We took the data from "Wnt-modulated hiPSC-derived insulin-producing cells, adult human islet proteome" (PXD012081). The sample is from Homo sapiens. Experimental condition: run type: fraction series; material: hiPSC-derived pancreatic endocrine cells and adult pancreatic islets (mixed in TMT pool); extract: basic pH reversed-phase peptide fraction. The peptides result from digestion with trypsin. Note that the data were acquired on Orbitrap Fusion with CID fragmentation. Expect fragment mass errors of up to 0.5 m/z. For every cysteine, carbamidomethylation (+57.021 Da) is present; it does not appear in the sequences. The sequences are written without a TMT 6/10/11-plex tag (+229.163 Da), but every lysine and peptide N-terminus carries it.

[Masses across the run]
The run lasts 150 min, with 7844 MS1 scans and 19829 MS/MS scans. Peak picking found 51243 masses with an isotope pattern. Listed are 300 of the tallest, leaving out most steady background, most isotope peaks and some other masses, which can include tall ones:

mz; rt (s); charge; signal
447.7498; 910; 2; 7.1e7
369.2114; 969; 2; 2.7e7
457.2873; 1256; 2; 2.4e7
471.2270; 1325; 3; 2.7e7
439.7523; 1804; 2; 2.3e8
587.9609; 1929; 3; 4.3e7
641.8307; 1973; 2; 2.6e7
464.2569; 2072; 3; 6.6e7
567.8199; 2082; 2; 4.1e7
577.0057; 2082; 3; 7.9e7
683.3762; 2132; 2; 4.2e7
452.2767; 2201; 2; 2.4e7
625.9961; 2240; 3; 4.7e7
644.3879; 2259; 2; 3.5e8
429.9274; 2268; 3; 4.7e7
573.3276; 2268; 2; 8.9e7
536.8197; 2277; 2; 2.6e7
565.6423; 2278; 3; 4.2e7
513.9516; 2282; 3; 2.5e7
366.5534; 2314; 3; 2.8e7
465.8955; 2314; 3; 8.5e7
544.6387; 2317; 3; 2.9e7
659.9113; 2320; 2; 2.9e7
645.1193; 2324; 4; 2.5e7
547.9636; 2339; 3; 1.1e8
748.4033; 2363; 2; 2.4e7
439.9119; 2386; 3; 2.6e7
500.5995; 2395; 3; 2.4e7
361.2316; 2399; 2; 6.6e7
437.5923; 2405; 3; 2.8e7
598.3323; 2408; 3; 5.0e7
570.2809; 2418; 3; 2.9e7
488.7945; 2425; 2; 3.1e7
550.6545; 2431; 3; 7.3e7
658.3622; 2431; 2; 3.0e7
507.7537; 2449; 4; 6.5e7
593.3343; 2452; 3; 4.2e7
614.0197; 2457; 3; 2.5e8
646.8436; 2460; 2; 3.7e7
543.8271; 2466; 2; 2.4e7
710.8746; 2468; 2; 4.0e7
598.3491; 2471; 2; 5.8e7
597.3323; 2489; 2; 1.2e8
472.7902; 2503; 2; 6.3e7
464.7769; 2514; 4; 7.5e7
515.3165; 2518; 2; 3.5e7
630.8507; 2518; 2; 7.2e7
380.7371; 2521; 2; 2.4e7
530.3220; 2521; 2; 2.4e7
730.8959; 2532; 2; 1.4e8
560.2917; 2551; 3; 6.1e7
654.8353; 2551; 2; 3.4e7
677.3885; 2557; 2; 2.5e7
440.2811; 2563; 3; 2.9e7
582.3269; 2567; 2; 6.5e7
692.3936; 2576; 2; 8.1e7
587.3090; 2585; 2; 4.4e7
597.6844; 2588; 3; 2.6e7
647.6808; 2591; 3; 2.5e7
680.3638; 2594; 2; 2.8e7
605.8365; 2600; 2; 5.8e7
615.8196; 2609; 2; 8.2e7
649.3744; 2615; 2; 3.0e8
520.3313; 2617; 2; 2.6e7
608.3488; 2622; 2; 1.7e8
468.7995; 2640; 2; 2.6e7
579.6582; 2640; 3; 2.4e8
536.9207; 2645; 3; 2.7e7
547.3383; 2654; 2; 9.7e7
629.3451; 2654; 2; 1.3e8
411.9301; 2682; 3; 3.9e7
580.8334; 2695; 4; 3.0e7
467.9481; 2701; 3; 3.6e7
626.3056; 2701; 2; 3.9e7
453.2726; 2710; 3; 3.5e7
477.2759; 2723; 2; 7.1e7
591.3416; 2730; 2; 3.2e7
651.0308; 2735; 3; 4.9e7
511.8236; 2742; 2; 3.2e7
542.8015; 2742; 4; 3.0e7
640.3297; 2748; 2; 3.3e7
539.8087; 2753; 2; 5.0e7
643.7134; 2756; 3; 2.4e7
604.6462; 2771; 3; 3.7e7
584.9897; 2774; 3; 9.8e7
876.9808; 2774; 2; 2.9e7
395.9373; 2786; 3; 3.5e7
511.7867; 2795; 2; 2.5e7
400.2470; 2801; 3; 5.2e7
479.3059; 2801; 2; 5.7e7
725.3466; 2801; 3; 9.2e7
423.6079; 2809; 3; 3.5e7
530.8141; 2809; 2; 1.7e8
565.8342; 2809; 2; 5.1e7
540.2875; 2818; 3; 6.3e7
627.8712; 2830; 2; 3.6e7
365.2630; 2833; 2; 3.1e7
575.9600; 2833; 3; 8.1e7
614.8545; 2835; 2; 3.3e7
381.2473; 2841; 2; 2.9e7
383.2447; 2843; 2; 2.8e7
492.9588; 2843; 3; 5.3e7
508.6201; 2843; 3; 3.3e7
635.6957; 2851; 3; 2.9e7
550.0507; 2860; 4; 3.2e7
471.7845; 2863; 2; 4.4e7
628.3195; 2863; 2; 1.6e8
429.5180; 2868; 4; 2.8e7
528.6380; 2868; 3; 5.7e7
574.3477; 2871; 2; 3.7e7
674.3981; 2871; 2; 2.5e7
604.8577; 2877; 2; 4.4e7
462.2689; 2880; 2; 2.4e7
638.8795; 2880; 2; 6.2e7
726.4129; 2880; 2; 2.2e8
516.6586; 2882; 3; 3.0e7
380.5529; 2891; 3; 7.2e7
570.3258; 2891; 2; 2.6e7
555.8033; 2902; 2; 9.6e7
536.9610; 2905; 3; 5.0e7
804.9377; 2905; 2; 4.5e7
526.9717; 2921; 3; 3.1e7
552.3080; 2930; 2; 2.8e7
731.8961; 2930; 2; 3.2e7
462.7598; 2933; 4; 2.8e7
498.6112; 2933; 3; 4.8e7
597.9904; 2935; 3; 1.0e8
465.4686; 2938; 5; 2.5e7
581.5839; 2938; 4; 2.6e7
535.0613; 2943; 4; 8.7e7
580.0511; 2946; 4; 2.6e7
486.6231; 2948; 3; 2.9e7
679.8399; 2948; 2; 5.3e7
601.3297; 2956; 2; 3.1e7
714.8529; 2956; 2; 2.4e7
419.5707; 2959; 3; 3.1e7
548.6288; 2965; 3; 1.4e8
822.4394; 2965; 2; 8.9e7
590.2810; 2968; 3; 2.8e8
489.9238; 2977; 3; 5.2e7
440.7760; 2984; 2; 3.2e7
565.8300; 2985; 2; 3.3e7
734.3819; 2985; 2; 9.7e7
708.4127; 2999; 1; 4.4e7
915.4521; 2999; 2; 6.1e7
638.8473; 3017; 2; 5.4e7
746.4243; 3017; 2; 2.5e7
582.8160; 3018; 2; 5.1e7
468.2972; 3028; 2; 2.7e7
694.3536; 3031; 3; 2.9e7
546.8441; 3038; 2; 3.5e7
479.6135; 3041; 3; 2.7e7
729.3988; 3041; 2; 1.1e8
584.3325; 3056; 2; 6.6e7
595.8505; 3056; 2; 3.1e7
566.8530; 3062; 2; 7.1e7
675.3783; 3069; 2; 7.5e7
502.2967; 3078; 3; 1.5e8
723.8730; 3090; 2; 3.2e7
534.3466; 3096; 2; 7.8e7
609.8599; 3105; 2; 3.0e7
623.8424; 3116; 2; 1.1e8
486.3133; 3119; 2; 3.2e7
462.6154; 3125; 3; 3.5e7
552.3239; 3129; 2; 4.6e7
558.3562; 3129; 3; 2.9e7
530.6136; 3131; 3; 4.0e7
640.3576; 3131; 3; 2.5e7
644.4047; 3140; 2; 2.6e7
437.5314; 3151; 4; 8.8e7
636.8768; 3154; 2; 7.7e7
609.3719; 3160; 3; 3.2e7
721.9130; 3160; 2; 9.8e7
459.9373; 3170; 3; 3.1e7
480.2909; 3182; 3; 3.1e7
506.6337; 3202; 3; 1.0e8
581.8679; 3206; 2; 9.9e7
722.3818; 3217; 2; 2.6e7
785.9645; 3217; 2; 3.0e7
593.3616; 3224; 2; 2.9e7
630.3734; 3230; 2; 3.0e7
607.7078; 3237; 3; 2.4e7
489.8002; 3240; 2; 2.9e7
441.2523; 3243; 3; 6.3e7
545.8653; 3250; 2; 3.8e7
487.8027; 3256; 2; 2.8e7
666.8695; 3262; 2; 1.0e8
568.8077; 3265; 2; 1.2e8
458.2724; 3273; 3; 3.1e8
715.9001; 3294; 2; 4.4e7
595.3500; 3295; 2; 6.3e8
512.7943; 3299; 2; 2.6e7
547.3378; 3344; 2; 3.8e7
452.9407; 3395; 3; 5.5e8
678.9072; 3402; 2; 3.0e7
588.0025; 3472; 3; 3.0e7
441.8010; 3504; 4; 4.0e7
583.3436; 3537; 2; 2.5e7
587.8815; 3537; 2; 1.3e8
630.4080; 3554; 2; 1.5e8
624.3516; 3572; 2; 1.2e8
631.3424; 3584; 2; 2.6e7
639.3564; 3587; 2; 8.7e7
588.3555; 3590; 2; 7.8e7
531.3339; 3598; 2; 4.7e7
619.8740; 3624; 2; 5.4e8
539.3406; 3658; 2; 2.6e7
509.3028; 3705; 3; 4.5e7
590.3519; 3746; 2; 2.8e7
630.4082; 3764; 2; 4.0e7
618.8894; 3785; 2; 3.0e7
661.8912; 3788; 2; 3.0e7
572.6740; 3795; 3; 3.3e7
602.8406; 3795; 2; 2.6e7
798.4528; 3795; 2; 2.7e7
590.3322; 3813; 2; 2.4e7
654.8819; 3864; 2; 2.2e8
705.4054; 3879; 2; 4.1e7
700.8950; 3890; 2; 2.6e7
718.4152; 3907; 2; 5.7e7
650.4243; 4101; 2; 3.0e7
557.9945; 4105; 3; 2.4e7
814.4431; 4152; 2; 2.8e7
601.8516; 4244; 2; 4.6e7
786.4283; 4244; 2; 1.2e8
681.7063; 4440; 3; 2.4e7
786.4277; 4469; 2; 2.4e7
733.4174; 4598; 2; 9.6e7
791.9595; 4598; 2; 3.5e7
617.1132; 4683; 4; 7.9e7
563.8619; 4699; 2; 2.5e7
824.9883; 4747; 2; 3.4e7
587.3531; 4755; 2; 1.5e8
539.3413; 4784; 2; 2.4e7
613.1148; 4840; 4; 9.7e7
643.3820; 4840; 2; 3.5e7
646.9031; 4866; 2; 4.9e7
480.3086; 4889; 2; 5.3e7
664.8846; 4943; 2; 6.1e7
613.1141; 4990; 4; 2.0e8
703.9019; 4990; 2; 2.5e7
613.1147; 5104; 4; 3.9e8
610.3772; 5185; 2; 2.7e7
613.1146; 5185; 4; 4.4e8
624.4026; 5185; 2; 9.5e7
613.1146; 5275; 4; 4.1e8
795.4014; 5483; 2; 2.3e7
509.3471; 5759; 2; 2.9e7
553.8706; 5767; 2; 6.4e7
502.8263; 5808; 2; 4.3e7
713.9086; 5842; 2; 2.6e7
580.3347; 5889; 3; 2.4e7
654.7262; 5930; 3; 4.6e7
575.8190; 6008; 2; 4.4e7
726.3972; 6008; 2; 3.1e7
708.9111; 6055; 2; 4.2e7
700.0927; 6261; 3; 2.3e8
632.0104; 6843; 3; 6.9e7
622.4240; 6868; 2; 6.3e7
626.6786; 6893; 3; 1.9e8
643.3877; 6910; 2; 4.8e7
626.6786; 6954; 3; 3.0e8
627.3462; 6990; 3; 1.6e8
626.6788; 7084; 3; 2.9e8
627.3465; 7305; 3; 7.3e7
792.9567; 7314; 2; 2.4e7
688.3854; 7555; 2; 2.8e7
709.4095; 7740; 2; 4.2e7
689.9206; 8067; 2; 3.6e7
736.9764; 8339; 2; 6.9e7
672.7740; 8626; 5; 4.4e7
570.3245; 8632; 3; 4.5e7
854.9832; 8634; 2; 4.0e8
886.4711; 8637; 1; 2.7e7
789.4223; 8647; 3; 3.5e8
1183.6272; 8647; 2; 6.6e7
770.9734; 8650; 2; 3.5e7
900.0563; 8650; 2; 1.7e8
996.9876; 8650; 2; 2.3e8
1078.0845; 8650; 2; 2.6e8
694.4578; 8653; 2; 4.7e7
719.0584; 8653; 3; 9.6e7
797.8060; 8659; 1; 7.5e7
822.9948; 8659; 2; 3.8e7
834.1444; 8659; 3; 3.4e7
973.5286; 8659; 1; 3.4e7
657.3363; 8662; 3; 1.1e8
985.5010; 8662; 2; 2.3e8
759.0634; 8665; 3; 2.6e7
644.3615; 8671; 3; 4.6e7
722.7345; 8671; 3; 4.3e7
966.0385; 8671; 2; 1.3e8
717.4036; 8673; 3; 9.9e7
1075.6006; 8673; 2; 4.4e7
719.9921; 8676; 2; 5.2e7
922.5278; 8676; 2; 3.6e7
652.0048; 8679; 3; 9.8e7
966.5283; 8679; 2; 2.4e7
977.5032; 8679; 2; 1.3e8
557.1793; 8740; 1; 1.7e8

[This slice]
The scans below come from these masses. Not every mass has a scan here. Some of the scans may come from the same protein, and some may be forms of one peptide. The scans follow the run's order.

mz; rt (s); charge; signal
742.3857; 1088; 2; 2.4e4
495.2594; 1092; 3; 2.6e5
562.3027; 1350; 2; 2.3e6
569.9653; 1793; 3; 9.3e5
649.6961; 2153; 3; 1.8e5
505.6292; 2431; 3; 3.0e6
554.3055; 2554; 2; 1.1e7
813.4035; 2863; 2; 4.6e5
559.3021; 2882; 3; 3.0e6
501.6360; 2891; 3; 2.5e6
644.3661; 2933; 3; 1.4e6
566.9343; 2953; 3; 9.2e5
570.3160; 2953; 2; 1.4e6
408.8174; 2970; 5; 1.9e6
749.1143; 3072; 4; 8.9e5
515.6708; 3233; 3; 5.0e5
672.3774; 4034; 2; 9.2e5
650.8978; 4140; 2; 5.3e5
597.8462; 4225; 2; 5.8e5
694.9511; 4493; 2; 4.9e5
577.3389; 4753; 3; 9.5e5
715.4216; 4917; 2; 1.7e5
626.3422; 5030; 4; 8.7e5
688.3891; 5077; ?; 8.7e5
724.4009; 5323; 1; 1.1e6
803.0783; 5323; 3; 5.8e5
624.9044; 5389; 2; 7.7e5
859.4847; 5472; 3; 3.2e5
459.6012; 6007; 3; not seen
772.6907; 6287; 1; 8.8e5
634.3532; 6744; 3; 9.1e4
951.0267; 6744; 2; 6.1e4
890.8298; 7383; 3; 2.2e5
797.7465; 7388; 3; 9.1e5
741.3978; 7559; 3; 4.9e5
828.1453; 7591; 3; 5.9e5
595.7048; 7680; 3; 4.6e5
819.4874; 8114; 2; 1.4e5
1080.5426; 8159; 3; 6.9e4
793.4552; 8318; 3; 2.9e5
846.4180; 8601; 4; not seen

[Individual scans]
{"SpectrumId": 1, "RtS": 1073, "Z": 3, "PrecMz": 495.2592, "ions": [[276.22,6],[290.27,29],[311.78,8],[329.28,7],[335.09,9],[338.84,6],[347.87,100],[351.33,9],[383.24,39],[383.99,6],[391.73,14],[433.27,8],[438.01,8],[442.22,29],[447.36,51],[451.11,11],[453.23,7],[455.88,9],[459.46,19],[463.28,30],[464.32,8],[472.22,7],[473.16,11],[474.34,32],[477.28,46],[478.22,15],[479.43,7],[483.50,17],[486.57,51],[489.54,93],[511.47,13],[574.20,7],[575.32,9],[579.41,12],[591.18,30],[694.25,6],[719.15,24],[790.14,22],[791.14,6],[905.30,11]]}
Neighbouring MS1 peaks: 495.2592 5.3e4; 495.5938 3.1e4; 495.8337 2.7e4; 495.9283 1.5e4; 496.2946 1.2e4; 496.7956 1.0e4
Peak labels:
335.09	y2 +CR
463.28	y3 +Q
591.18	y4 +Q
719.15	y5 +Q
790.14	y6 +A
905.30	y7 +D
453.23	y7^2+
329.28	b1 +V
442.22	b2 +L
579.41	b3 +H
290.27	b3^2+
694.25	b4 +D
347.87	b4^2+
383.24	b5^2+ +A
447.36	b6^2+ +Q
511.47	b7^2+ +Q
575.32	b8^2+ +Q
574.20	y4-NH3
489.54	precursor-H2O^3+
464.32	y3 M+1
791.14	y6 M+1
Suggested sequence: VLHDAQQQCR
Probability: 99%
Source protein: 2-hydroxyacyl-CoA lyase 2 (ILVBL, A1L0T0)

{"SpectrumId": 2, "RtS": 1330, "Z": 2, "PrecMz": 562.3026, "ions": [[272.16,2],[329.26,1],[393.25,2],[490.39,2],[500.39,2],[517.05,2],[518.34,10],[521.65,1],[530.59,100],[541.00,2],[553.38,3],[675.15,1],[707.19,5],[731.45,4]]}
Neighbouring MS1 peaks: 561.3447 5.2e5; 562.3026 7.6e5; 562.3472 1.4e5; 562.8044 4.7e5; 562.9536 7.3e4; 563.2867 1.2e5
Peak labels:
731.45	b5
553.38	precursor-H2O^2+
Suggested sequence: ASTLEAM[Oxidation]R
Probability: 60%
Source protein: Mitogen-activated protein kinase 3 (MAPK3, P27361), if the peptide is right

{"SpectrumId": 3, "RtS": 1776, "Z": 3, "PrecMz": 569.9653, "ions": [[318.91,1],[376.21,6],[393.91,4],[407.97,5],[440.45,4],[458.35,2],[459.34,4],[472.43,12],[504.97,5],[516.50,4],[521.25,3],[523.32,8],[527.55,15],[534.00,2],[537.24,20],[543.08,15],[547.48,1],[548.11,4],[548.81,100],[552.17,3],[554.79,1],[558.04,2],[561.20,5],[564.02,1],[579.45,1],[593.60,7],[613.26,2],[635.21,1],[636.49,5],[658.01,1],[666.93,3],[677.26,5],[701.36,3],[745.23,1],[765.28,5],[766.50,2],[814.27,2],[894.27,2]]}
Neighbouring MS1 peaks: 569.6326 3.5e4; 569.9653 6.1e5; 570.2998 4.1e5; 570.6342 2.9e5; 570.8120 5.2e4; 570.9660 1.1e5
Peak labels:
376.21	y1 +K
523.32	y2 +M[Oxidation]
636.49	y3 +L
765.28	y4 +E
516.50	y6^2+ +HE
677.26	b4
814.27	b5 +H
472.43	b6^2+ +E
537.24	b7^2+ +E
666.93	b9^2+ +LM[Oxidation]
527.55	b7-H2O^2+
521.25	a3
Suggested sequence: TM[Oxidation]AQHEELM[Oxidation]K
Probability: 99%
Source protein: Nucleoprotein TPR (TPR, P12270)

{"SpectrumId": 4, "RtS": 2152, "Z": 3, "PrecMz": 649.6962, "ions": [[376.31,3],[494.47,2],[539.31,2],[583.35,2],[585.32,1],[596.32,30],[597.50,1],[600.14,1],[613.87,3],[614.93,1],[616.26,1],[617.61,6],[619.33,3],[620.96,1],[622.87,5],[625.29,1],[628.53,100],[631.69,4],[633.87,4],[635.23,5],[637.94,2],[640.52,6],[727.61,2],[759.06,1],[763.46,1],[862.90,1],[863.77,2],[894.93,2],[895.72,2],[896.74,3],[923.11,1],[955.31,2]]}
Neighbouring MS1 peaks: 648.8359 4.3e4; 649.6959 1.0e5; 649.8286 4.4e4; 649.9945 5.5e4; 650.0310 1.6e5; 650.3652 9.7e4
Peak labels:
376.31	y1 +K
622.87	y8^2+
Suggested sequence: QEESQRPIQM[Oxidation]VK
Probability: 90%
Source protein: EH domain-containing protein 3 (EHD3, Q9NZN3)

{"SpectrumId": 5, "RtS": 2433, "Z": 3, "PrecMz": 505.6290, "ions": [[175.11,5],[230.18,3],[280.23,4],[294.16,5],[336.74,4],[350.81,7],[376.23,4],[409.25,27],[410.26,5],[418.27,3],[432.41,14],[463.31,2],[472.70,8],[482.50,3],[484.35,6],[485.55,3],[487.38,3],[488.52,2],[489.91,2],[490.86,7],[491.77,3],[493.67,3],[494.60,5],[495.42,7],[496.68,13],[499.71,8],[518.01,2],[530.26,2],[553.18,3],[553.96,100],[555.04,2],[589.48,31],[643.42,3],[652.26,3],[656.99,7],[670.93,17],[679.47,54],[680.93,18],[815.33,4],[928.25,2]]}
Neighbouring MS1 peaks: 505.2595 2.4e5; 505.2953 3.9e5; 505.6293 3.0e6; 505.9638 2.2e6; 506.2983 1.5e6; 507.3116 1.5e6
Peak labels:
175.11	y1 +R
409.25	y3 +AY
652.26	y5 +QD
815.33	y6 +Y
294.16	b1^2+ +K
350.81	b2^2+ +I
432.41	b3^2+ +Y
496.68	b4^2+ +Q
553.96	b5^2+ +D
589.48	b6^2+ +A
670.93	b7^2+ +Y
499.71	precursor-H2O^3+
410.26	y3 M+1
Suggested sequence: KIYQDAYR
Probability: 99%
Source protein: Transcription factor A, mitochondrial (TFAM, Q00059)

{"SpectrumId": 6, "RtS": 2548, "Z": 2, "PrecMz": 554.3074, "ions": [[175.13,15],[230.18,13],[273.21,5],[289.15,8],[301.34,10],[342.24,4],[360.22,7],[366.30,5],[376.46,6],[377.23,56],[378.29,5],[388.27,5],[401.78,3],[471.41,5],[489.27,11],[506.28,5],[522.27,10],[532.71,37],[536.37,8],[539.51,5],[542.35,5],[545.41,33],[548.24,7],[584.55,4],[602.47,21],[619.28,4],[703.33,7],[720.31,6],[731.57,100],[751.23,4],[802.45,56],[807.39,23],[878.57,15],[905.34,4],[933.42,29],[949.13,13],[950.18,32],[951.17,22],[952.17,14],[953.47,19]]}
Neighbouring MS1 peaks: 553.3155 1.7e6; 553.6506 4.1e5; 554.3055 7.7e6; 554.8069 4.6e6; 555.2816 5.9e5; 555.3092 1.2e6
Peak labels:
175.13	y1 +R
377.23	y3 +AM
506.28	y4 +E
619.28	y5 +L
720.31	y6 +T
807.39	y7 +S
388.27	b2 +AS
489.27	b3 +T
602.47	b4 +L
731.57	b5 +E
802.45	b6 +A
933.42	b7 +M
289.15	y2-NH3
471.41	b3-H2O
273.21	a1
301.34	b1 or y5-H2O^2+
545.41	precursor-H2O^2+
378.29	y3 M+1
Suggested sequence: ASTLEAMR
Probability: 99%
Source protein: Mitogen-activated protein kinase 3 (MAPK3, P27361)

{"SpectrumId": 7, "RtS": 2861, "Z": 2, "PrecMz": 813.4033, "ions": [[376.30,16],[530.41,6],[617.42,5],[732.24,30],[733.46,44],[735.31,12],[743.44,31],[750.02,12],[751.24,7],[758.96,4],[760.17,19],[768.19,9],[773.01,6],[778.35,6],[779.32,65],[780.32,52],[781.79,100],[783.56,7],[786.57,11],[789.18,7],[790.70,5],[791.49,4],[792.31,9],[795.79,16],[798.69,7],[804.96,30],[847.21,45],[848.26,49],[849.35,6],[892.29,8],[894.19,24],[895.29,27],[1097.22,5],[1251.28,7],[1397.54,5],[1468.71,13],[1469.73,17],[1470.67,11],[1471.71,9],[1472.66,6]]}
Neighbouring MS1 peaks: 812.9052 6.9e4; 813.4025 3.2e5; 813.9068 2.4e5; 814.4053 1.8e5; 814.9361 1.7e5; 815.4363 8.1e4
Peak labels:
376.30	y1 +K
779.32	y5
894.19	y6 +N[Deamidated]
530.41	b3 +GGW
617.42	b4 +S
732.24	b5 +D
847.21	b6 +N[Deamidated]
Suggested sequence: GGWSDN[Deamidated]GCSVK
Probability: 99%
Source protein: Adhesion G-protein coupled receptor G2 (ADGRG2, Q8IZP9)

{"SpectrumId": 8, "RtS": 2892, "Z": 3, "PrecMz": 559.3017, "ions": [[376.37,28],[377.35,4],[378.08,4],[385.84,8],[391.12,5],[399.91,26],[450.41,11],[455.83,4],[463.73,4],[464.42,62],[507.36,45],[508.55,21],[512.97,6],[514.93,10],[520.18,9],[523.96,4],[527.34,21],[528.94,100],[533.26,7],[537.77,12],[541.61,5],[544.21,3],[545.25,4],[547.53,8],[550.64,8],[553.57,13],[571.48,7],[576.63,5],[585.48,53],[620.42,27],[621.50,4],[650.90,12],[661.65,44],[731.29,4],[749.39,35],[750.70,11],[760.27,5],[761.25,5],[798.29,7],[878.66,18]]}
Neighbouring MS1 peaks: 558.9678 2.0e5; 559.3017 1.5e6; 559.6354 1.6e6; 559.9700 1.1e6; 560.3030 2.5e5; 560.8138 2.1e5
Peak labels:
376.37	y1 +K
507.36	y2 +M
620.42	y3 +L
749.39	y4 +E
878.66	y5 +E
533.26	b3 +TMA
399.91	b5^2+ +QH
464.42	b6^2+ +E
528.94	b7^2+ +E
585.48	b8^2+ +L
650.90	b9^2+ +M
553.57	precursor-H2O^3+
377.35	y1 M+1
621.50	y3 M+1
Suggested sequence: TMAQHEELMK
Probability: 99%
Source protein: Nucleoprotein TPR (TPR, P12270)

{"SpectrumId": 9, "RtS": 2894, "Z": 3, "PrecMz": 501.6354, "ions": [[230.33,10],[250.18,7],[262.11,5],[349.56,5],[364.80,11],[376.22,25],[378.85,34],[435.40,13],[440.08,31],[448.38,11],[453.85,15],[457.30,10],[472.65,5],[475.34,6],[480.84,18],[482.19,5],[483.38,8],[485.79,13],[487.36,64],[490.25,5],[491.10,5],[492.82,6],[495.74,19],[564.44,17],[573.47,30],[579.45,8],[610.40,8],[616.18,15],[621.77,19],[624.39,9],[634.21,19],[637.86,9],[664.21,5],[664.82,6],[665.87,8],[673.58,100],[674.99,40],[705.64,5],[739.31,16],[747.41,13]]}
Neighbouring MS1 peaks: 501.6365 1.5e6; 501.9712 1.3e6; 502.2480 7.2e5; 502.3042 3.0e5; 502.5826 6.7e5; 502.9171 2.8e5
Peak labels:
376.22	y1 +K
634.21	y3 +EE
747.41	y4 +L
250.18	b2^2+ +LR
378.85	b4^2+ +QE
435.40	b5^2+ +L
564.44	b7^2+ +EE
482.19	b2-NH3
610.40	b3-NH3
495.74	precursor-H2O^3+
Suggested sequence: LRQELEEK
Probability: 55%
Source protein: Girdin (CCDC88A, Q3V6T2) (or a close relative), if the peptide is right

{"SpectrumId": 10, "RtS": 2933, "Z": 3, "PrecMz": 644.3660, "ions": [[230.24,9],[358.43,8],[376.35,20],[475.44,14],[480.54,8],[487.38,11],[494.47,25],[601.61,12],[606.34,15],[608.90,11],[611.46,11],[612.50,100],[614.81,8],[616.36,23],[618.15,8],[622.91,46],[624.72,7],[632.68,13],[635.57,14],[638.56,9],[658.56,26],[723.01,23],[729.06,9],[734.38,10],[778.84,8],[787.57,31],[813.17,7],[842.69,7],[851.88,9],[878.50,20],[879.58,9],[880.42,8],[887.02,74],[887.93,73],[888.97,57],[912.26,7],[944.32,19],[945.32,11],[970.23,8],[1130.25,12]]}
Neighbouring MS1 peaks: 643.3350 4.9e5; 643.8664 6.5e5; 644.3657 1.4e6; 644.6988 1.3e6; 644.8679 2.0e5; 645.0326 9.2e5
Peak labels:
376.35	y1 +K
475.44	y2 +V
606.34	y3 +M
734.38	y4 +Q
614.81	y8^2+
658.56	y9^2+ +S
723.01	y10^2+ +E
787.57	y11^2+ +E
487.38	b2 +QE
616.36	b3 +E
494.47	b6^2+ +SQR
729.06	b10^2+
358.43	b1 or y1-H2O
638.56	precursor-H2O^3+
Suggested sequence: QEESQRPIQMVK
Probability: 99%
Source protein: EH domain-containing protein 3 (EHD3, Q9NZN3)

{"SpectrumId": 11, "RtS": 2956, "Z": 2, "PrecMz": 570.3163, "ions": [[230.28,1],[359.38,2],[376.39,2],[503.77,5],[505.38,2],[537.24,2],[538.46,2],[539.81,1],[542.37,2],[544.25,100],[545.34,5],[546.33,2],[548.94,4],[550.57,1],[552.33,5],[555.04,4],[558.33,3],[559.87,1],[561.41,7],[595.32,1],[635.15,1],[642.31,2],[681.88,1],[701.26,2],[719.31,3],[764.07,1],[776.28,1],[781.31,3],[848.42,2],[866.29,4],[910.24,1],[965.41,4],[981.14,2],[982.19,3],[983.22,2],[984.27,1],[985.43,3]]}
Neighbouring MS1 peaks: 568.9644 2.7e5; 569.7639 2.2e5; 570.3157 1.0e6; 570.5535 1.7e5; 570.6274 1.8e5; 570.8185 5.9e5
Peak labels:
781.31	y7
719.31	b5
866.29	b6 +F
965.41	b7 +V
561.41	precursor-H2O^2+
Suggested sequence: ESVSSFVR
Probability: 90%
Source protein: BLOC-2 complex member HPS5 (HPS5, Q9UPZ3)

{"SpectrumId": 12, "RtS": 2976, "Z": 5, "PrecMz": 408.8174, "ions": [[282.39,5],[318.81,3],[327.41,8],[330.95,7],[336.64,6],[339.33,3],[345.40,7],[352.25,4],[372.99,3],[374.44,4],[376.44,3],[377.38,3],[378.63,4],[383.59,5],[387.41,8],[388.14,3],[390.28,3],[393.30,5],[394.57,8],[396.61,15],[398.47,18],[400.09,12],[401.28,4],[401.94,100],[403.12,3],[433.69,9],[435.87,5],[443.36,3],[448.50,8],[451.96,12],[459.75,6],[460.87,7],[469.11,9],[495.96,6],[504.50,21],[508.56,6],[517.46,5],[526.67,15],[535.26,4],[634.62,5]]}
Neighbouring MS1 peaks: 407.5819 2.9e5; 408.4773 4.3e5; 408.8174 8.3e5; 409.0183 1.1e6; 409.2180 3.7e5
Peak labels:
535.26	y4
504.50	b6^2+
469.11	b9^3+ +IFH
451.96	y7-H2O^2+
Suggested sequence: RLPCNHIFHTSCLR
Probability: 99%
Source protein: E3 ubiquitin-protein ligase synoviolin (SYVN1, Q86TM6)

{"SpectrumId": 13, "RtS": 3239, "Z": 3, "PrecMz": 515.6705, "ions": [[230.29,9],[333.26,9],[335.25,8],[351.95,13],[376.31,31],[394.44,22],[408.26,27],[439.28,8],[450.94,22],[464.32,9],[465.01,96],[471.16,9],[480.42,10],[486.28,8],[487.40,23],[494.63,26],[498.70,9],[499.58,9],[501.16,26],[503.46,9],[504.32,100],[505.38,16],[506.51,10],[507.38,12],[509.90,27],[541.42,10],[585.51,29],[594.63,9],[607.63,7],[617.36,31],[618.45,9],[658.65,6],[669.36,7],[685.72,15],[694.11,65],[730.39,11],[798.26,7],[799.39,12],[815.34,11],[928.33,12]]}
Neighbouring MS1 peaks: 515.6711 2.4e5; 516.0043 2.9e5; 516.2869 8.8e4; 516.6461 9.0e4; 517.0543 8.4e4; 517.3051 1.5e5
Peak labels:
376.31	y1 +K
504.32	y2 +Q
617.36	y3 +I
730.39	y4 +L
351.95	b4^2+
815.34	b5 +I
408.26	b5^2+
928.33	b6 +L
465.01	b6^2+
585.51	b8^2+ +IQ
507.38	y7-H2O^2+
798.26	b5-NH3
486.28	a2 or y2-H2O
509.90	precursor-H2O^3+
505.38	y2 M+1
618.45	y3 M+1
Suggested sequence: RQTSILIQK
Probability: 95%
Source protein: Serine protease inhibitor Kazal-type 1 (SPINK1, P00995)

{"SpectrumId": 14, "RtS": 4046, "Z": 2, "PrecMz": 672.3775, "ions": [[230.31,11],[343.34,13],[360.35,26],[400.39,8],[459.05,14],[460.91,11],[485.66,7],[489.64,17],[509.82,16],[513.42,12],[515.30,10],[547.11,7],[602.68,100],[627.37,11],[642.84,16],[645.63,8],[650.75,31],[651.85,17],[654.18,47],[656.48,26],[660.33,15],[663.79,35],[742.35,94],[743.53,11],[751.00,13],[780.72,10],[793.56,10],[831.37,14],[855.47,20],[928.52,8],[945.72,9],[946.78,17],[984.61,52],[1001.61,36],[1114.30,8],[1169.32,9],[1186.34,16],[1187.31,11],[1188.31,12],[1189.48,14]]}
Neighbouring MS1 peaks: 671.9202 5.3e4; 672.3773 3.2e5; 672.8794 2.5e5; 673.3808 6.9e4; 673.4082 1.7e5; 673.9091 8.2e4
Peak labels:
360.35	y3 +GQR
602.68	y5 +IE
831.37	y7 +ND
1001.61	y9 +GI
343.34	b1 +L
400.39	b2 +G
513.42	b3 +I
627.37	b4 +N
742.35	b5 +D
855.47	b6 +I
984.61	b7 +E
485.66	a3
663.79	precursor-H2O^2+
743.53	b5 M+1
Suggested sequence: LGINDIEGQR
Probability: 99%
Source protein: AT-rich interactive domain-containing protein 2 (ARID2, Q68CP9)

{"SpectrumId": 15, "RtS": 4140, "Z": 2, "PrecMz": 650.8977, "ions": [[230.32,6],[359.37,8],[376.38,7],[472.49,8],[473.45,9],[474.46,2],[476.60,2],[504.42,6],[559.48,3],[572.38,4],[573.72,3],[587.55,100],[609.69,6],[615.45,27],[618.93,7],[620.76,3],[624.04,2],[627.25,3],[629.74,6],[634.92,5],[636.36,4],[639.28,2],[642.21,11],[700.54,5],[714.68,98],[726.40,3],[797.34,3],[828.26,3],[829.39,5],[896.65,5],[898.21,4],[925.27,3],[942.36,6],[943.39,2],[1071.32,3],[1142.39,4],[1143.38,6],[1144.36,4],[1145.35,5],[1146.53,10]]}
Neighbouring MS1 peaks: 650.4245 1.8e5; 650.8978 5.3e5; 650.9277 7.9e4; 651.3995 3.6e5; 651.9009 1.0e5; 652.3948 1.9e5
Peak labels:
376.38	y1 +K
504.42	y2 +Q
714.68	y4 +PI
472.49	b2 +EL
587.55	b3 +D
559.48	a3
642.21	precursor-H2O^2+
Suggested sequence: ELDPIQK
Probability: 60%

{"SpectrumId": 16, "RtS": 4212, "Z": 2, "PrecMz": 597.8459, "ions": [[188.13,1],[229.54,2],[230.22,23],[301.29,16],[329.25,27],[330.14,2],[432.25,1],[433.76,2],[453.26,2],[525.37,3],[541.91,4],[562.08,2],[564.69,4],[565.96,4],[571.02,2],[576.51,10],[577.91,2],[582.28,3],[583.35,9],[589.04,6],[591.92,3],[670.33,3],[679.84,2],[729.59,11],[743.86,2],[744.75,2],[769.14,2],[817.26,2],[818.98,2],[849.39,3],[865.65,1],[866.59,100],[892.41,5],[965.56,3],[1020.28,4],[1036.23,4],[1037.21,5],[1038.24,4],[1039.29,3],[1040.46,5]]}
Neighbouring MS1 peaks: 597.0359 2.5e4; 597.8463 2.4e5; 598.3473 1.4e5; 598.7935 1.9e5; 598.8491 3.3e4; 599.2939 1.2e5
Peak labels:
670.33	y5
866.59	y7 +PV
433.76	y7^2+
329.25	b1 +V
525.37	b3 +PV
582.28	b4 +G
729.59	b5 +F
892.41	b6 +Y
849.39	y7-NH3
301.29	a1
589.04	precursor-H2O^2+
Suggested sequence: VPVGFYQR
Probability: 99%
Source protein: Phosphorylase b kinase regulatory subunit alpha, liver isoform (PHKA2, P46019)

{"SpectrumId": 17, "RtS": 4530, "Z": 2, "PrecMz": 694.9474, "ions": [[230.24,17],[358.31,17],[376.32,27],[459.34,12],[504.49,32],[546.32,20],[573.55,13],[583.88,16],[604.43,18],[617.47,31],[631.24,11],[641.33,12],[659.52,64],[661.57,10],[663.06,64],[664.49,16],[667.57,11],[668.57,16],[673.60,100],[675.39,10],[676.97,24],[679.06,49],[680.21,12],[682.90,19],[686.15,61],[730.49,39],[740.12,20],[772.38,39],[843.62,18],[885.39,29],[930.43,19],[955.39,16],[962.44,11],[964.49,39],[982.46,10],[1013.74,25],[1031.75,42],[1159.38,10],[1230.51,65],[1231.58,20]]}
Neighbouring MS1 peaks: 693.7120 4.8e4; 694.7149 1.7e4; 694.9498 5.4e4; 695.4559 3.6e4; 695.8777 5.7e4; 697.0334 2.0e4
Against scan 13, this peptide measures about 156.11 Da lighter. Recurring here: scan 13's y1, y2, y3 and y4. Moved by the same mass: scan 13's b5 to 659.52 (b4 here), b6 to 772.38 (b5 here).
Peak labels:
376.32	y1 +K
504.49	y2 +Q
617.47	y3 +I
730.49	y4 +L
843.62	y5 +I
930.43	y6 +S
1031.75	y7 +T
358.31	b1 +Q
459.34	b2 +T
546.32	b3 +S
659.52	b4 +I
772.38	b5 +L
885.39	b6 +I
1013.74	b7 +Q
641.33	b4-H2O
686.15	precursor-H2O^2+
Suggested sequence: QTSILIQK
Probability: 99%
Source protein: Serine protease inhibitor Kazal-type 1 (SPINK1, P00995)

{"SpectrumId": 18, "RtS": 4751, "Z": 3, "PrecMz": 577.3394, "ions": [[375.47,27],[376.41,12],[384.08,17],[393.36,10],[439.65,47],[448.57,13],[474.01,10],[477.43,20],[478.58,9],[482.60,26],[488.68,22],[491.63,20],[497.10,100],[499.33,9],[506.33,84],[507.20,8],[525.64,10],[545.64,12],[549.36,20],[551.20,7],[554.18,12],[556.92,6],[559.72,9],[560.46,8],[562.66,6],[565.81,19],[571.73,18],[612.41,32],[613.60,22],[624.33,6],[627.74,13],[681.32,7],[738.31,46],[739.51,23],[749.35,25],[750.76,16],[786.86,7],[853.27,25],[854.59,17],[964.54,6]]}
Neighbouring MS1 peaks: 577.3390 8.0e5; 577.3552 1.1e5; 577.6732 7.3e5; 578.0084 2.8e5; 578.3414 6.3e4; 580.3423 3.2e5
Peak labels:
477.43	y2 +TK
624.33	y3 +F
681.32	y4 +G
738.31	y5 +G
853.27	y6 +N[Deamidated]
491.63	y7^2+ +Q
559.72	y8^2+ +H
499.33	b3 +LVG
612.41	b4 +I
749.35	b5 +H
375.47	b5^2+
439.65	b6^2+ +Q
497.10	b7^2+ +N[Deamidated]
525.64	b8^2+ +G
554.18	b9^2+ +G
627.74	b10^2+ +F
Suggested sequence: LVGIHQN[Deamidated]GGFTK
Probability: 98%
Source protein: Protein wntless homolog (WLS, Q5T9L3)

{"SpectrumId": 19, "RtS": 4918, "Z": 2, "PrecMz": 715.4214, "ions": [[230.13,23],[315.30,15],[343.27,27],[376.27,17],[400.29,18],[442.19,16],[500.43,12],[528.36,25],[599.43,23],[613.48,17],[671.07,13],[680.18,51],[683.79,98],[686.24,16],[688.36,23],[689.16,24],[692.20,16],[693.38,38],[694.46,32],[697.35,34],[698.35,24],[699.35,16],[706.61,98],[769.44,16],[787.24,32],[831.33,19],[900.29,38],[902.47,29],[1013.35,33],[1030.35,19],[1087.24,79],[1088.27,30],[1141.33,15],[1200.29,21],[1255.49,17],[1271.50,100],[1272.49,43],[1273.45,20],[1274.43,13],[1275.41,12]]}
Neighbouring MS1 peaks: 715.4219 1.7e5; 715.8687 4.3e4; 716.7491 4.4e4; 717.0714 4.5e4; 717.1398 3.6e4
Peak labels:
831.33	y7
902.47	y8 +A
1030.35	y10 +GA
1087.24	y11 +G
343.27	b1 +L
400.29	b2 +G
528.36	b4 +GA
599.43	b5 +A
686.24	b6 +S
787.24	b7 +T
900.29	b8 +L
1013.35	b9 +L
1141.33	b10 +Q
1255.49	b11 +N
769.44	b7-H2O
315.30	a1
706.61	precursor-H2O^2+
1088.27	y11 M+1
Suggested sequence: LGGAASTLLQNR
Probability: 99%
Source protein: 2-hydroxyacyl-CoA lyase 2 (ILVBL, A1L0T0)

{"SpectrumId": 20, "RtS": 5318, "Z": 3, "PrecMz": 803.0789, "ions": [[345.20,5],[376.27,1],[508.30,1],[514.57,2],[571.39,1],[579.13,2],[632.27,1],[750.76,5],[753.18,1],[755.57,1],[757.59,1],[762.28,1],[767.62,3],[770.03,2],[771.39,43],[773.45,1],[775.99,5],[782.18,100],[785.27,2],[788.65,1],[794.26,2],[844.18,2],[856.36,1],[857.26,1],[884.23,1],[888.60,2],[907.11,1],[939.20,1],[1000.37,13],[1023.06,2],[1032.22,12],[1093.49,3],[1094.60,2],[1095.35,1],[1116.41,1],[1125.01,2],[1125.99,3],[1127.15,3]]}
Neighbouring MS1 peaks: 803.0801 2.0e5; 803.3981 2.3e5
Peak labels:
782.18	y8^2+
1032.22	y13^2+
345.20	b1 +N[Deamidated]
844.18	b6
Suggested sequence: N[Deamidated]SVTPDMM[Oxidation]EEMYKK
Probability: 45%
Other candidates: N[Deamidated]SVTPDM[Oxidation]MEEMYKK, 40%; N[Deamidated]SVTPDMMEEM[Oxidation]YKK, 10%
Source protein: Large ribosomal subunit protein uL18 (RPL5, P46777)

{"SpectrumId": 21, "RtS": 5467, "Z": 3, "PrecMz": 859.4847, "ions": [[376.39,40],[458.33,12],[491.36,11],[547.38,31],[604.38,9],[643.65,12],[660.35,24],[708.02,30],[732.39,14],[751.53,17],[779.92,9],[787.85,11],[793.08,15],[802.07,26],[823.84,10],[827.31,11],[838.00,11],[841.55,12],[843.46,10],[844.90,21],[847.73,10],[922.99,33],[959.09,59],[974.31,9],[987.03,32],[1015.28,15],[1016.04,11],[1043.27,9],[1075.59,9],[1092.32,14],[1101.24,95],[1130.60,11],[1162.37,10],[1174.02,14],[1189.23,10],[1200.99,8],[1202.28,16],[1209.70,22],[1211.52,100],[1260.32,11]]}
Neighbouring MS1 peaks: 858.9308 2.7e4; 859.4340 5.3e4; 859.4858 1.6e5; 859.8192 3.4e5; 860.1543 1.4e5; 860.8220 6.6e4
Peak labels:
376.39	y1 +K
491.36	y2 +D
604.38	y3 +I
732.39	y4 +Q
1075.59	y7 +TIE
959.09	y13^2+
1130.60	y16^2+ +TEL
547.38	b3 +STE
660.35	b4 +L
643.65	b8^2+
708.02	b9^2+ +E
751.53	b10^2+ +S
802.07	b11^2+ +T
922.99	b13^2+ +IE
987.03	b14^2+ +Q
1101.24	b16^2+ +ID
843.46	y5-H2O
793.08	b11-H2O^2+
1092.32	b16-H2O^2+
Suggested sequence: STELPGKNESTIEQIDK
Probability: 99%
Source protein: Tyrosine-protein phosphatase non-receptor type 12 (PTPN12, Q05209)

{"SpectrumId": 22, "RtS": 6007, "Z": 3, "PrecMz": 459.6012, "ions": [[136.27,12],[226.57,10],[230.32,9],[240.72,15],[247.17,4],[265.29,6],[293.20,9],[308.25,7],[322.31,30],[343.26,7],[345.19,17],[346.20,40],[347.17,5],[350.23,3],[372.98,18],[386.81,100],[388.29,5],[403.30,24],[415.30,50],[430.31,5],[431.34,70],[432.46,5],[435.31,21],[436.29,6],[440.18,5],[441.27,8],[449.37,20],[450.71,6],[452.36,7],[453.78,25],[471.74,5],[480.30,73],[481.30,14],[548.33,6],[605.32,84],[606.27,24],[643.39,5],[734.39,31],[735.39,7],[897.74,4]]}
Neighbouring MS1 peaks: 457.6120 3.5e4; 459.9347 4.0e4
Peak labels:
435.31	y3 +IFR
548.33	y4 +L
605.32	y5 +G
734.39	y6 +E
449.37	y7^2+ +Y
343.26	b1 +L
480.30	b2 +H
240.72	b2^2+
643.39	b3 +Y
386.81	b4^2+ +E
415.30	b5^2+ +G
471.74	b6^2+ +L
452.36	a2
322.31	b3^2+ or y2
453.78	precursor-H2O^3+
136.27	immonium Y
436.29	y3 M+1
481.30	b2 M+1
606.27	y5 M+1
735.39	y6 M+1
Suggested sequence: LHYEGLIFR
Probability: 99%
Source protein: Protein wntless homolog (WLS, Q5T9L3)

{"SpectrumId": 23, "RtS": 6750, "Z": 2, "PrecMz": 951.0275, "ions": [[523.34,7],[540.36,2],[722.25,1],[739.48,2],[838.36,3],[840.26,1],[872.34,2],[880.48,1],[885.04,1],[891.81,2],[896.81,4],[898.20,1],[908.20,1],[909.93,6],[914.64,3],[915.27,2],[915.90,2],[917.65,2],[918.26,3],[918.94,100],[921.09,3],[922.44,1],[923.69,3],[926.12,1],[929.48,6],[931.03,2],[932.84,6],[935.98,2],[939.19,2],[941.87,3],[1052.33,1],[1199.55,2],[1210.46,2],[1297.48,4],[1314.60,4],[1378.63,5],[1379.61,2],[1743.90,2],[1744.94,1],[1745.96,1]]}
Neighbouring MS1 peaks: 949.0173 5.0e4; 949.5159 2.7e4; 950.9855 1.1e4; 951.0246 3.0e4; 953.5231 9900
Peak labels:
523.34	y2 +FK
739.48	y4 +TD
838.36	y5 +V
1297.48	y10
941.87	precursor-H2O^2+
Suggested sequence: M[Oxidation]GAVSGTLTVTDFK
Probability: 90%
Source protein: Phosphatidylinositol-3-phosphate phosphatase MTMR1 (MTMR1, Q13613)

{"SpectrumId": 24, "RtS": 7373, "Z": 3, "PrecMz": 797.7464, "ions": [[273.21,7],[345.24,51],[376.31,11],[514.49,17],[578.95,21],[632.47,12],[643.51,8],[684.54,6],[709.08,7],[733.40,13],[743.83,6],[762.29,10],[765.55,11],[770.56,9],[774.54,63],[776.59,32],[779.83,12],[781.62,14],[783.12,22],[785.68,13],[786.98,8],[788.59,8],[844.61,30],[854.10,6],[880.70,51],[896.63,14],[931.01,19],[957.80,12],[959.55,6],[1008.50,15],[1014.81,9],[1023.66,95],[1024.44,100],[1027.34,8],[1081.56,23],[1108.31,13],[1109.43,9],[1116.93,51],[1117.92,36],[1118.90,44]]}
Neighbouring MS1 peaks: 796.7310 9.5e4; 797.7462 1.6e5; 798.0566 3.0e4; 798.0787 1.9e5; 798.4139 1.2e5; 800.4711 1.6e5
Peak labels:
376.31	y1 +K
733.40	y2 +K
896.63	y3 +Y
578.95	y5^2+ +EM
643.51	y6^2+ +E
709.08	y7^2+ +M
774.54	y8^2+ +M
880.70	y10^2+ +PD
931.01	y11^2+ +T
1024.44	y13^2+ +SV
345.24	b1 +N[Deamidated]
632.47	b4 +SVT
844.61	b6 +PD
1008.50	b13^2+
765.55	y8-H2O^2+
514.49	y4^2+ or b3-NH3
Suggested sequence: N[Deamidated]SVTPDMMEEMYKK
Probability: 98%
Source protein: Large ribosomal subunit protein uL18 (RPL5, P46777)

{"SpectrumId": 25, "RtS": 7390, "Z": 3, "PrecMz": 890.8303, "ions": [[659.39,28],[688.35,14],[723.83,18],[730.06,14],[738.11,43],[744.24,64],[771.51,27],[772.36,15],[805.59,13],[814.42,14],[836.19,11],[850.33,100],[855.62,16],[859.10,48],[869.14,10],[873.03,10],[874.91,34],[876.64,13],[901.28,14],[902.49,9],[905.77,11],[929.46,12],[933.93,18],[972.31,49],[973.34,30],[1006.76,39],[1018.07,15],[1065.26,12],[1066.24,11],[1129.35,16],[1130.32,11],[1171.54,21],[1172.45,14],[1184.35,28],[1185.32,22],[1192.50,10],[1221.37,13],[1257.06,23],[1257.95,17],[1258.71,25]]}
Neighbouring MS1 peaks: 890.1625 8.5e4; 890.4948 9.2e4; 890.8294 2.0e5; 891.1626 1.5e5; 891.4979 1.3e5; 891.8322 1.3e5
Peak labels:
814.42	y7
972.31	y9 +AS
1184.35	y11 +PD
771.51	y12^2+ +K
836.19	y13^2+ +E
1006.76	y16^2+ +LEV
1171.54	y19^2+ +SQD
659.39	b4
1129.35	b8
850.33	b11^2+ +KPD
1192.50	b18^2+
744.24	b9^2+ or a5
901.28	y8 or b6
973.34	y9 M+1
1130.32	b8 M+1
1185.32	y11 M+1
Suggested sequence: VSQDLEVEKPDASPTSLQLR
Probability: 99%
Source protein: SAM and SH3 domain-containing protein 1 (SASH1, O94885)

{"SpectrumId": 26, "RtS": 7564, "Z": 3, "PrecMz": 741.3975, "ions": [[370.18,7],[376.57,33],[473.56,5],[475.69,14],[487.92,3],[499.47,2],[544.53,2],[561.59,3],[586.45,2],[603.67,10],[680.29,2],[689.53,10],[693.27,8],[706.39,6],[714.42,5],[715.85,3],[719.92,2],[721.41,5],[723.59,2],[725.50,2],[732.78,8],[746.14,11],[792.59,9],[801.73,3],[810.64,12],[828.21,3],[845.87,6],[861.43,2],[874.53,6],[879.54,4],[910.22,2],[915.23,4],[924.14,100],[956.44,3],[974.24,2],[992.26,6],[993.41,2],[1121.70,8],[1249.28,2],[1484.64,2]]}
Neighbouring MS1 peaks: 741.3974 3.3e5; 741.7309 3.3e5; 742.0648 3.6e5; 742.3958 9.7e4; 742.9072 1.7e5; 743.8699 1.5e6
Peak labels:
376.57	y1 +K
475.69	y2 +V
603.67	y3 +Q
732.78	y4 +E
845.87	y5 +L
721.41	b5
792.59	b6 +A
879.54	b7 +S
1121.70	b9 +LE
561.59	b9^2+
689.53	b11^2+ +QQ
746.14	b12^2+ +L
810.64	b13^2+ +E
874.53	b14^2+ +Q
801.73	b13-H2O^2+
Suggested sequence: M[Oxidation]ADSAASLEQQLEQVK
Probability: 99%
Source protein: Golgin subfamily A member 3 (GOLGA3, Q08378)

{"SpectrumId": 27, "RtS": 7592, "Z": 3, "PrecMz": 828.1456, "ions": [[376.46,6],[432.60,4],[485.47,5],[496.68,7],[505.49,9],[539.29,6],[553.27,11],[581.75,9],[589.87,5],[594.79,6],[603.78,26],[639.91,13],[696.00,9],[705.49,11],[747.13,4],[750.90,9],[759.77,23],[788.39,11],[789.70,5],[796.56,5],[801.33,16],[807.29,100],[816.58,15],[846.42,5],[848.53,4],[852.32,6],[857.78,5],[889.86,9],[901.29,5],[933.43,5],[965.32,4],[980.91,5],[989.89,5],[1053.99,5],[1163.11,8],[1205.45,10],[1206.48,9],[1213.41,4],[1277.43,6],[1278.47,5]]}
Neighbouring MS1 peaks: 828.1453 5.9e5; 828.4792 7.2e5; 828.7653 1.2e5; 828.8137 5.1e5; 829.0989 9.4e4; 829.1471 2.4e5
Peak labels:
505.49	y2 +EK
705.49	y4 +SL
852.32	y5 +M[Oxidation]
965.32	y6 +I
553.27	b5^2+
1205.45	b6 +T
603.78	b6^2+
759.77	b9^2+ +PSQ
889.86	b11^2+ +IM[Oxidation]
581.75	y8-H2O^2+
801.33	y12-H2O^2+
846.42	b3-NH3
750.90	b9-NH3^2+ or b9-H2O^2+
807.29	b10-H2O^2+ or b10-NH3^2+
1206.48	b6 M+1
Suggested sequence: FKEQLTPSQIM[Oxidation]SLEK
Probability: 99%
Source protein: Transcription factor A, mitochondrial (TFAM, Q00059)

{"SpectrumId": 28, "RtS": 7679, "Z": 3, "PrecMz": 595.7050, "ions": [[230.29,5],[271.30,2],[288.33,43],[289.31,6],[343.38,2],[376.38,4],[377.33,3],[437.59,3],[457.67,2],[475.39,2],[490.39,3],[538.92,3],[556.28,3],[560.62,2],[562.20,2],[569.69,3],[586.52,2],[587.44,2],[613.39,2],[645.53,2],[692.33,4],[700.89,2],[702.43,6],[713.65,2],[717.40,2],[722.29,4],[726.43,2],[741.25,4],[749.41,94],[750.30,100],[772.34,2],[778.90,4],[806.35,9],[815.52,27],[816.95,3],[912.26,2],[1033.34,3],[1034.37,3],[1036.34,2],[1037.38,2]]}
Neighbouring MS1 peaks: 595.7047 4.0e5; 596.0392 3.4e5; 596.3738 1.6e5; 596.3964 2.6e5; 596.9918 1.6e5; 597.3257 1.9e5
Peak labels:
288.33	y2 +IR
343.38	b1 +I
556.28	b3 +NV
613.39	b4 +G
726.43	b5 +I
749.41	b10^2+
806.35	b11^2+ +I
Suggested sequence: INVGIGEIKDIR
Probability: 99%
Source protein: Protein wntless homolog (WLS, Q5T9L3)

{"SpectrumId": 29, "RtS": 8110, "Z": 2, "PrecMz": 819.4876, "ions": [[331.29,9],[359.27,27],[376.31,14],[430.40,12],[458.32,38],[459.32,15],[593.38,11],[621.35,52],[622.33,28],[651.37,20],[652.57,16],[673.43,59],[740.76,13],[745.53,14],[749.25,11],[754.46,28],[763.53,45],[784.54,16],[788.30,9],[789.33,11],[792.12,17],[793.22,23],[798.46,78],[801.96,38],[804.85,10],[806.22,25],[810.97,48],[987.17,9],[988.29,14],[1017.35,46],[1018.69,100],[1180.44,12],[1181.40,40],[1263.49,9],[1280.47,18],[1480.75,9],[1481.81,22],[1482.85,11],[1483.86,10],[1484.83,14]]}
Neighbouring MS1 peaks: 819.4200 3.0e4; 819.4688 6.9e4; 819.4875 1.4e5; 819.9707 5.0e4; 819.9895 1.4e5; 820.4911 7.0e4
Peak labels:
376.31	y1 +K
651.37	y3 +FQ
458.32	b2 +EV
621.35	b3 +Y
331.29	a1
430.40	a2
593.38	a3
359.27	b1 or y1-NH3
810.97	precursor-H2O^2+
459.32	b2 M+1
622.33	b3 M+1
Suggested sequence: EVYPVGIFQK
Probability: 99%
Source protein: Mitotic spindle assembly checkpoint protein MAD2B (MAD2L2, Q9UI95)

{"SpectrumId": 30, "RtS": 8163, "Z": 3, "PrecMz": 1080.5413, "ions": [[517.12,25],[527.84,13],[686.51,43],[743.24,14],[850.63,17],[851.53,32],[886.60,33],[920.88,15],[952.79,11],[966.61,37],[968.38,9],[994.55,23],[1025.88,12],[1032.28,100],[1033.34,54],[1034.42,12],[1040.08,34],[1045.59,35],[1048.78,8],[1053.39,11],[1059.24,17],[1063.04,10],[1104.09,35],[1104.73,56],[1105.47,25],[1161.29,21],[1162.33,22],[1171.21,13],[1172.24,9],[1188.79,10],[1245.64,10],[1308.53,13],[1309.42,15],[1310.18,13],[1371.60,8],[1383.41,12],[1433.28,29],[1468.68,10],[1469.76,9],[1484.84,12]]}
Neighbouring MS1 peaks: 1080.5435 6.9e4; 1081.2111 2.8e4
Peak labels:
1032.28	y7
1161.29	y8 +E
1308.53	y9 +F
1468.68	y10 +C
1171.21	b8
1371.60	b10 +AE
686.51	b10^2+
850.63	b13^2+ +ITN[Deamidated]
886.60	b14^2+ +A
966.61	b15^2+ +C
1040.08	b16^2+ +F
1104.73	b17^2+ +E
1188.79	b19^2+ +PA
1245.64	b20^2+ +N
1309.42	b21^2+ +Q
1383.41	b22^2+ +M[Oxidation]
1025.88	y16-H2O^2+
1033.34	y7 M+1
1172.24	b8 M+1
1469.76	y10 M+1
Suggested sequence: AYHEQLTVAEITN[Deamidated]ACFEPANQM[Oxidation]VK
Probability: 80%
Source protein: Tubulin alpha-1C chain (TUBA1C, Q9BQE3), if the peptide is right

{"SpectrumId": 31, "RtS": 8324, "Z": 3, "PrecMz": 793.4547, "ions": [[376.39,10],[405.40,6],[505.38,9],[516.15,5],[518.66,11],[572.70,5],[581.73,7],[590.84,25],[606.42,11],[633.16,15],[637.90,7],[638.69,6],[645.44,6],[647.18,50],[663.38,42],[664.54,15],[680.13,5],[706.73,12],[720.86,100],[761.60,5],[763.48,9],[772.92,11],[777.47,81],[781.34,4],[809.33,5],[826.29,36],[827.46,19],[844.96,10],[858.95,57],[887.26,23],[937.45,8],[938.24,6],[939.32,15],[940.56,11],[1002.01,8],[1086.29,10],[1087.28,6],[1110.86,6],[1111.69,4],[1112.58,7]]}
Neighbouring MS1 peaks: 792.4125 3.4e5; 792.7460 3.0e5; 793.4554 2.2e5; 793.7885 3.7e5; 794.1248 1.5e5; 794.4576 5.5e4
Peak labels:
376.39	y1 +K
505.38	y2 +E
606.42	y3 +T
663.38	y4 +G
826.29	y5 +Y
405.40	b5^2+
518.66	b7^2+ +PE
647.18	b10^2+ +GSL
720.86	b11^2+ +F
858.95	b13^2+ +LY
887.26	b14^2+ +G
937.45	b15^2+ +T
1002.01	b16^2+ +E
645.44	y4-H2O
637.90	b10-H2O^2+
939.32	y6 or y15-NH3^2+
664.54	y4 M+1
827.46	y5 M+1
Suggested sequence: VRPLNPEGSLFLYGTEK
Probability: 99%
Source protein: Serine/threonine-protein kinase MRCK gamma (CDC42BPG, Q6DT37)

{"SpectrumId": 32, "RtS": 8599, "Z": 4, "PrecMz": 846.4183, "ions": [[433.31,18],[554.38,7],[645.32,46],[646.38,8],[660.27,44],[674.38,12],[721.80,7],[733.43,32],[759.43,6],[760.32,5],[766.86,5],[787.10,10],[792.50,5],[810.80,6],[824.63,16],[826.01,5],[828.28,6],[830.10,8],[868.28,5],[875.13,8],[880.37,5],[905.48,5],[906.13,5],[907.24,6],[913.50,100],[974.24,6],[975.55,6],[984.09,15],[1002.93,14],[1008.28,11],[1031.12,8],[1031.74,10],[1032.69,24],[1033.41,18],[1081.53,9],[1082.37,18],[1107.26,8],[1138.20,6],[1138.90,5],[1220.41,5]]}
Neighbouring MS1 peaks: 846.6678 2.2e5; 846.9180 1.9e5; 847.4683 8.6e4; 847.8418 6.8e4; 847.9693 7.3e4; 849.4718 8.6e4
Peak labels:
433.31	y2 +GK
645.32	y4 +PD
660.27	y9^2+
766.86	y11^2+ +VD
824.63	y12^2+ +D
906.13	y13^2+ +Y
1002.93	y15^2+ +GH
1031.74	y16^2+ +G
1082.37	y17^2+ +T
721.80	y17^3+
759.43	y18^3+ +I
792.50	y19^3+ +V
733.43	b4
880.37	b5 +F
1008.28	b6 +Q
787.10	b12^2+
868.28	b13^2+ +Y
975.55	b15^2+ +DV
1033.41	b16^2+ +D
913.50	b21^3+
646.38	y4 M+1
Suggested sequence: CTLEFQVITGGHYDVDCRLEDPDGK
Probability: 99%
Source protein: Transmembrane emp24 domain-containing protein 7 (TMED7, Q9Y3B3) (or a close relative)

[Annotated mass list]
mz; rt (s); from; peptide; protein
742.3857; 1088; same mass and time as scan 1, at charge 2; VLHDAQQQCR; ILVBL
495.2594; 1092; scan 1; VLHDAQQQCR; ILVBL
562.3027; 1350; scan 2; ASTLEAM[Oxidation]R (uncertain); MAPK3, if the peptide is right
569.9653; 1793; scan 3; TM[Oxidation]AQHEELM[Oxidation]K; TPR
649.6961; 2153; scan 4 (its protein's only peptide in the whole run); QEESQRPIQM[Oxidation]VK; EHD3 (rests on one peptide)
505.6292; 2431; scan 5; KIYQDAYR; TFAM
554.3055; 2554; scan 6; ASTLEAMR; MAPK3
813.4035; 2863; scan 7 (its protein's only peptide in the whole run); GGWSDN[Deamidated]GCSVK; ADGRG2 (rests on one peptide)
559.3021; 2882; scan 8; TMAQHEELMK; TPR
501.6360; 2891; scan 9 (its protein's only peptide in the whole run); LRQELEEK (uncertain); CCDC88A (or a close relative), if the peptide is right (rests on one peptide)
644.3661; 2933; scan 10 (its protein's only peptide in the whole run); QEESQRPIQMVK; EHD3 (rests on one peptide)
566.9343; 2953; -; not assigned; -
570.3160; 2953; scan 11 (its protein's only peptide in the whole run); ESVSSFVR; HPS5 (rests on one peptide)
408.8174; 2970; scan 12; RLPCNHIFHTSCLR; SYVN1
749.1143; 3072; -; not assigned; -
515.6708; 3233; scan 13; RQTSILIQK; SPINK1
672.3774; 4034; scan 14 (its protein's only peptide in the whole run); LGINDIEGQR; ARID2 (rests on one peptide)
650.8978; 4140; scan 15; ELDPIQK (uncertain); -
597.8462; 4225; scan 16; VPVGFYQR; PHKA2
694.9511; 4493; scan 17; QTSILIQK; SPINK1
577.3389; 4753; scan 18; LVGIHQN[Deamidated]GGFTK; WLS
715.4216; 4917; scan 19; LGGAASTLLQNR; ILVBL
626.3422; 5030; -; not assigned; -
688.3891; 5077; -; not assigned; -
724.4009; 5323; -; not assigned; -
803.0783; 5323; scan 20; N[Deamidated]SVTPDMM[Oxidation]EEMYKK (site uncertain); RPL5
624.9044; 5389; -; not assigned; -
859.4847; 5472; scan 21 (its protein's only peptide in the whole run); STELPGKNESTIEQIDK; PTPN12 (rests on one peptide)
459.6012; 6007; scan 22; LHYEGLIFR; WLS
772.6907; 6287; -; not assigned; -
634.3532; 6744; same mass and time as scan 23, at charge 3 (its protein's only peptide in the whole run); M[Oxidation]GAVSGTLTVTDFK; MTMR1 (rests on one peptide)
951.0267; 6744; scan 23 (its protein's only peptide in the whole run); M[Oxidation]GAVSGTLTVTDFK; MTMR1 (rests on one peptide)
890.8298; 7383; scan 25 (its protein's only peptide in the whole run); VSQDLEVEKPDASPTSLQLR; SASH1 (rests on one peptide)
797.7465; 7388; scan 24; N[Deamidated]SVTPDMMEEMYKK; RPL5
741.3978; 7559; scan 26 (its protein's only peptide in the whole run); M[Oxidation]ADSAASLEQQLEQVK; GOLGA3 (rests on one peptide)
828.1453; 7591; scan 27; FKEQLTPSQIM[Oxidation]SLEK; TFAM
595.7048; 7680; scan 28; INVGIGEIKDIR; WLS
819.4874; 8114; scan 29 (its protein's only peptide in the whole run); EVYPVGIFQK; MAD2L2 (rests on one peptide)
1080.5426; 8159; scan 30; AYHEQLTVAEITN[Deamidated]ACFEPANQM[Oxidation]VK (uncertain); TUBA1C, if the peptide is right
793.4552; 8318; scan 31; VRPLNPEGSLFLYGTEK; CDC42BPG
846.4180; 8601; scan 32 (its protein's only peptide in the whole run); CTLEFQVITGGHYDVDCRLEDPDGK; TMED7 (or a close relative) (rests on one peptide)

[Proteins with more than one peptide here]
- Scans 1 and 19: 2 peptides of 2-hydroxyacyl-CoA lyase 2 (ILVBL, A1L0T0). These scans cover residues 146-157 and 600-609 of its 632 residues.
- Scans 5 and 27: 2 peptides of Transcription factor A, mitochondrial (TFAM, Q00059). These scans cover residues 97-104 and 117-131 of its 246 residues.
- Scans 13 and 17: 2 peptides of Serine protease inhibitor Kazal-type 1 (SPINK1, P00995). These scans cover residues 67-75 of its 79 residues.
- Scans 18, 22 and 28: 3 peptides of Protein wntless homolog (WLS, Q5T9L3). These scans cover residues 209-232 and 423-431 of its 541 residues.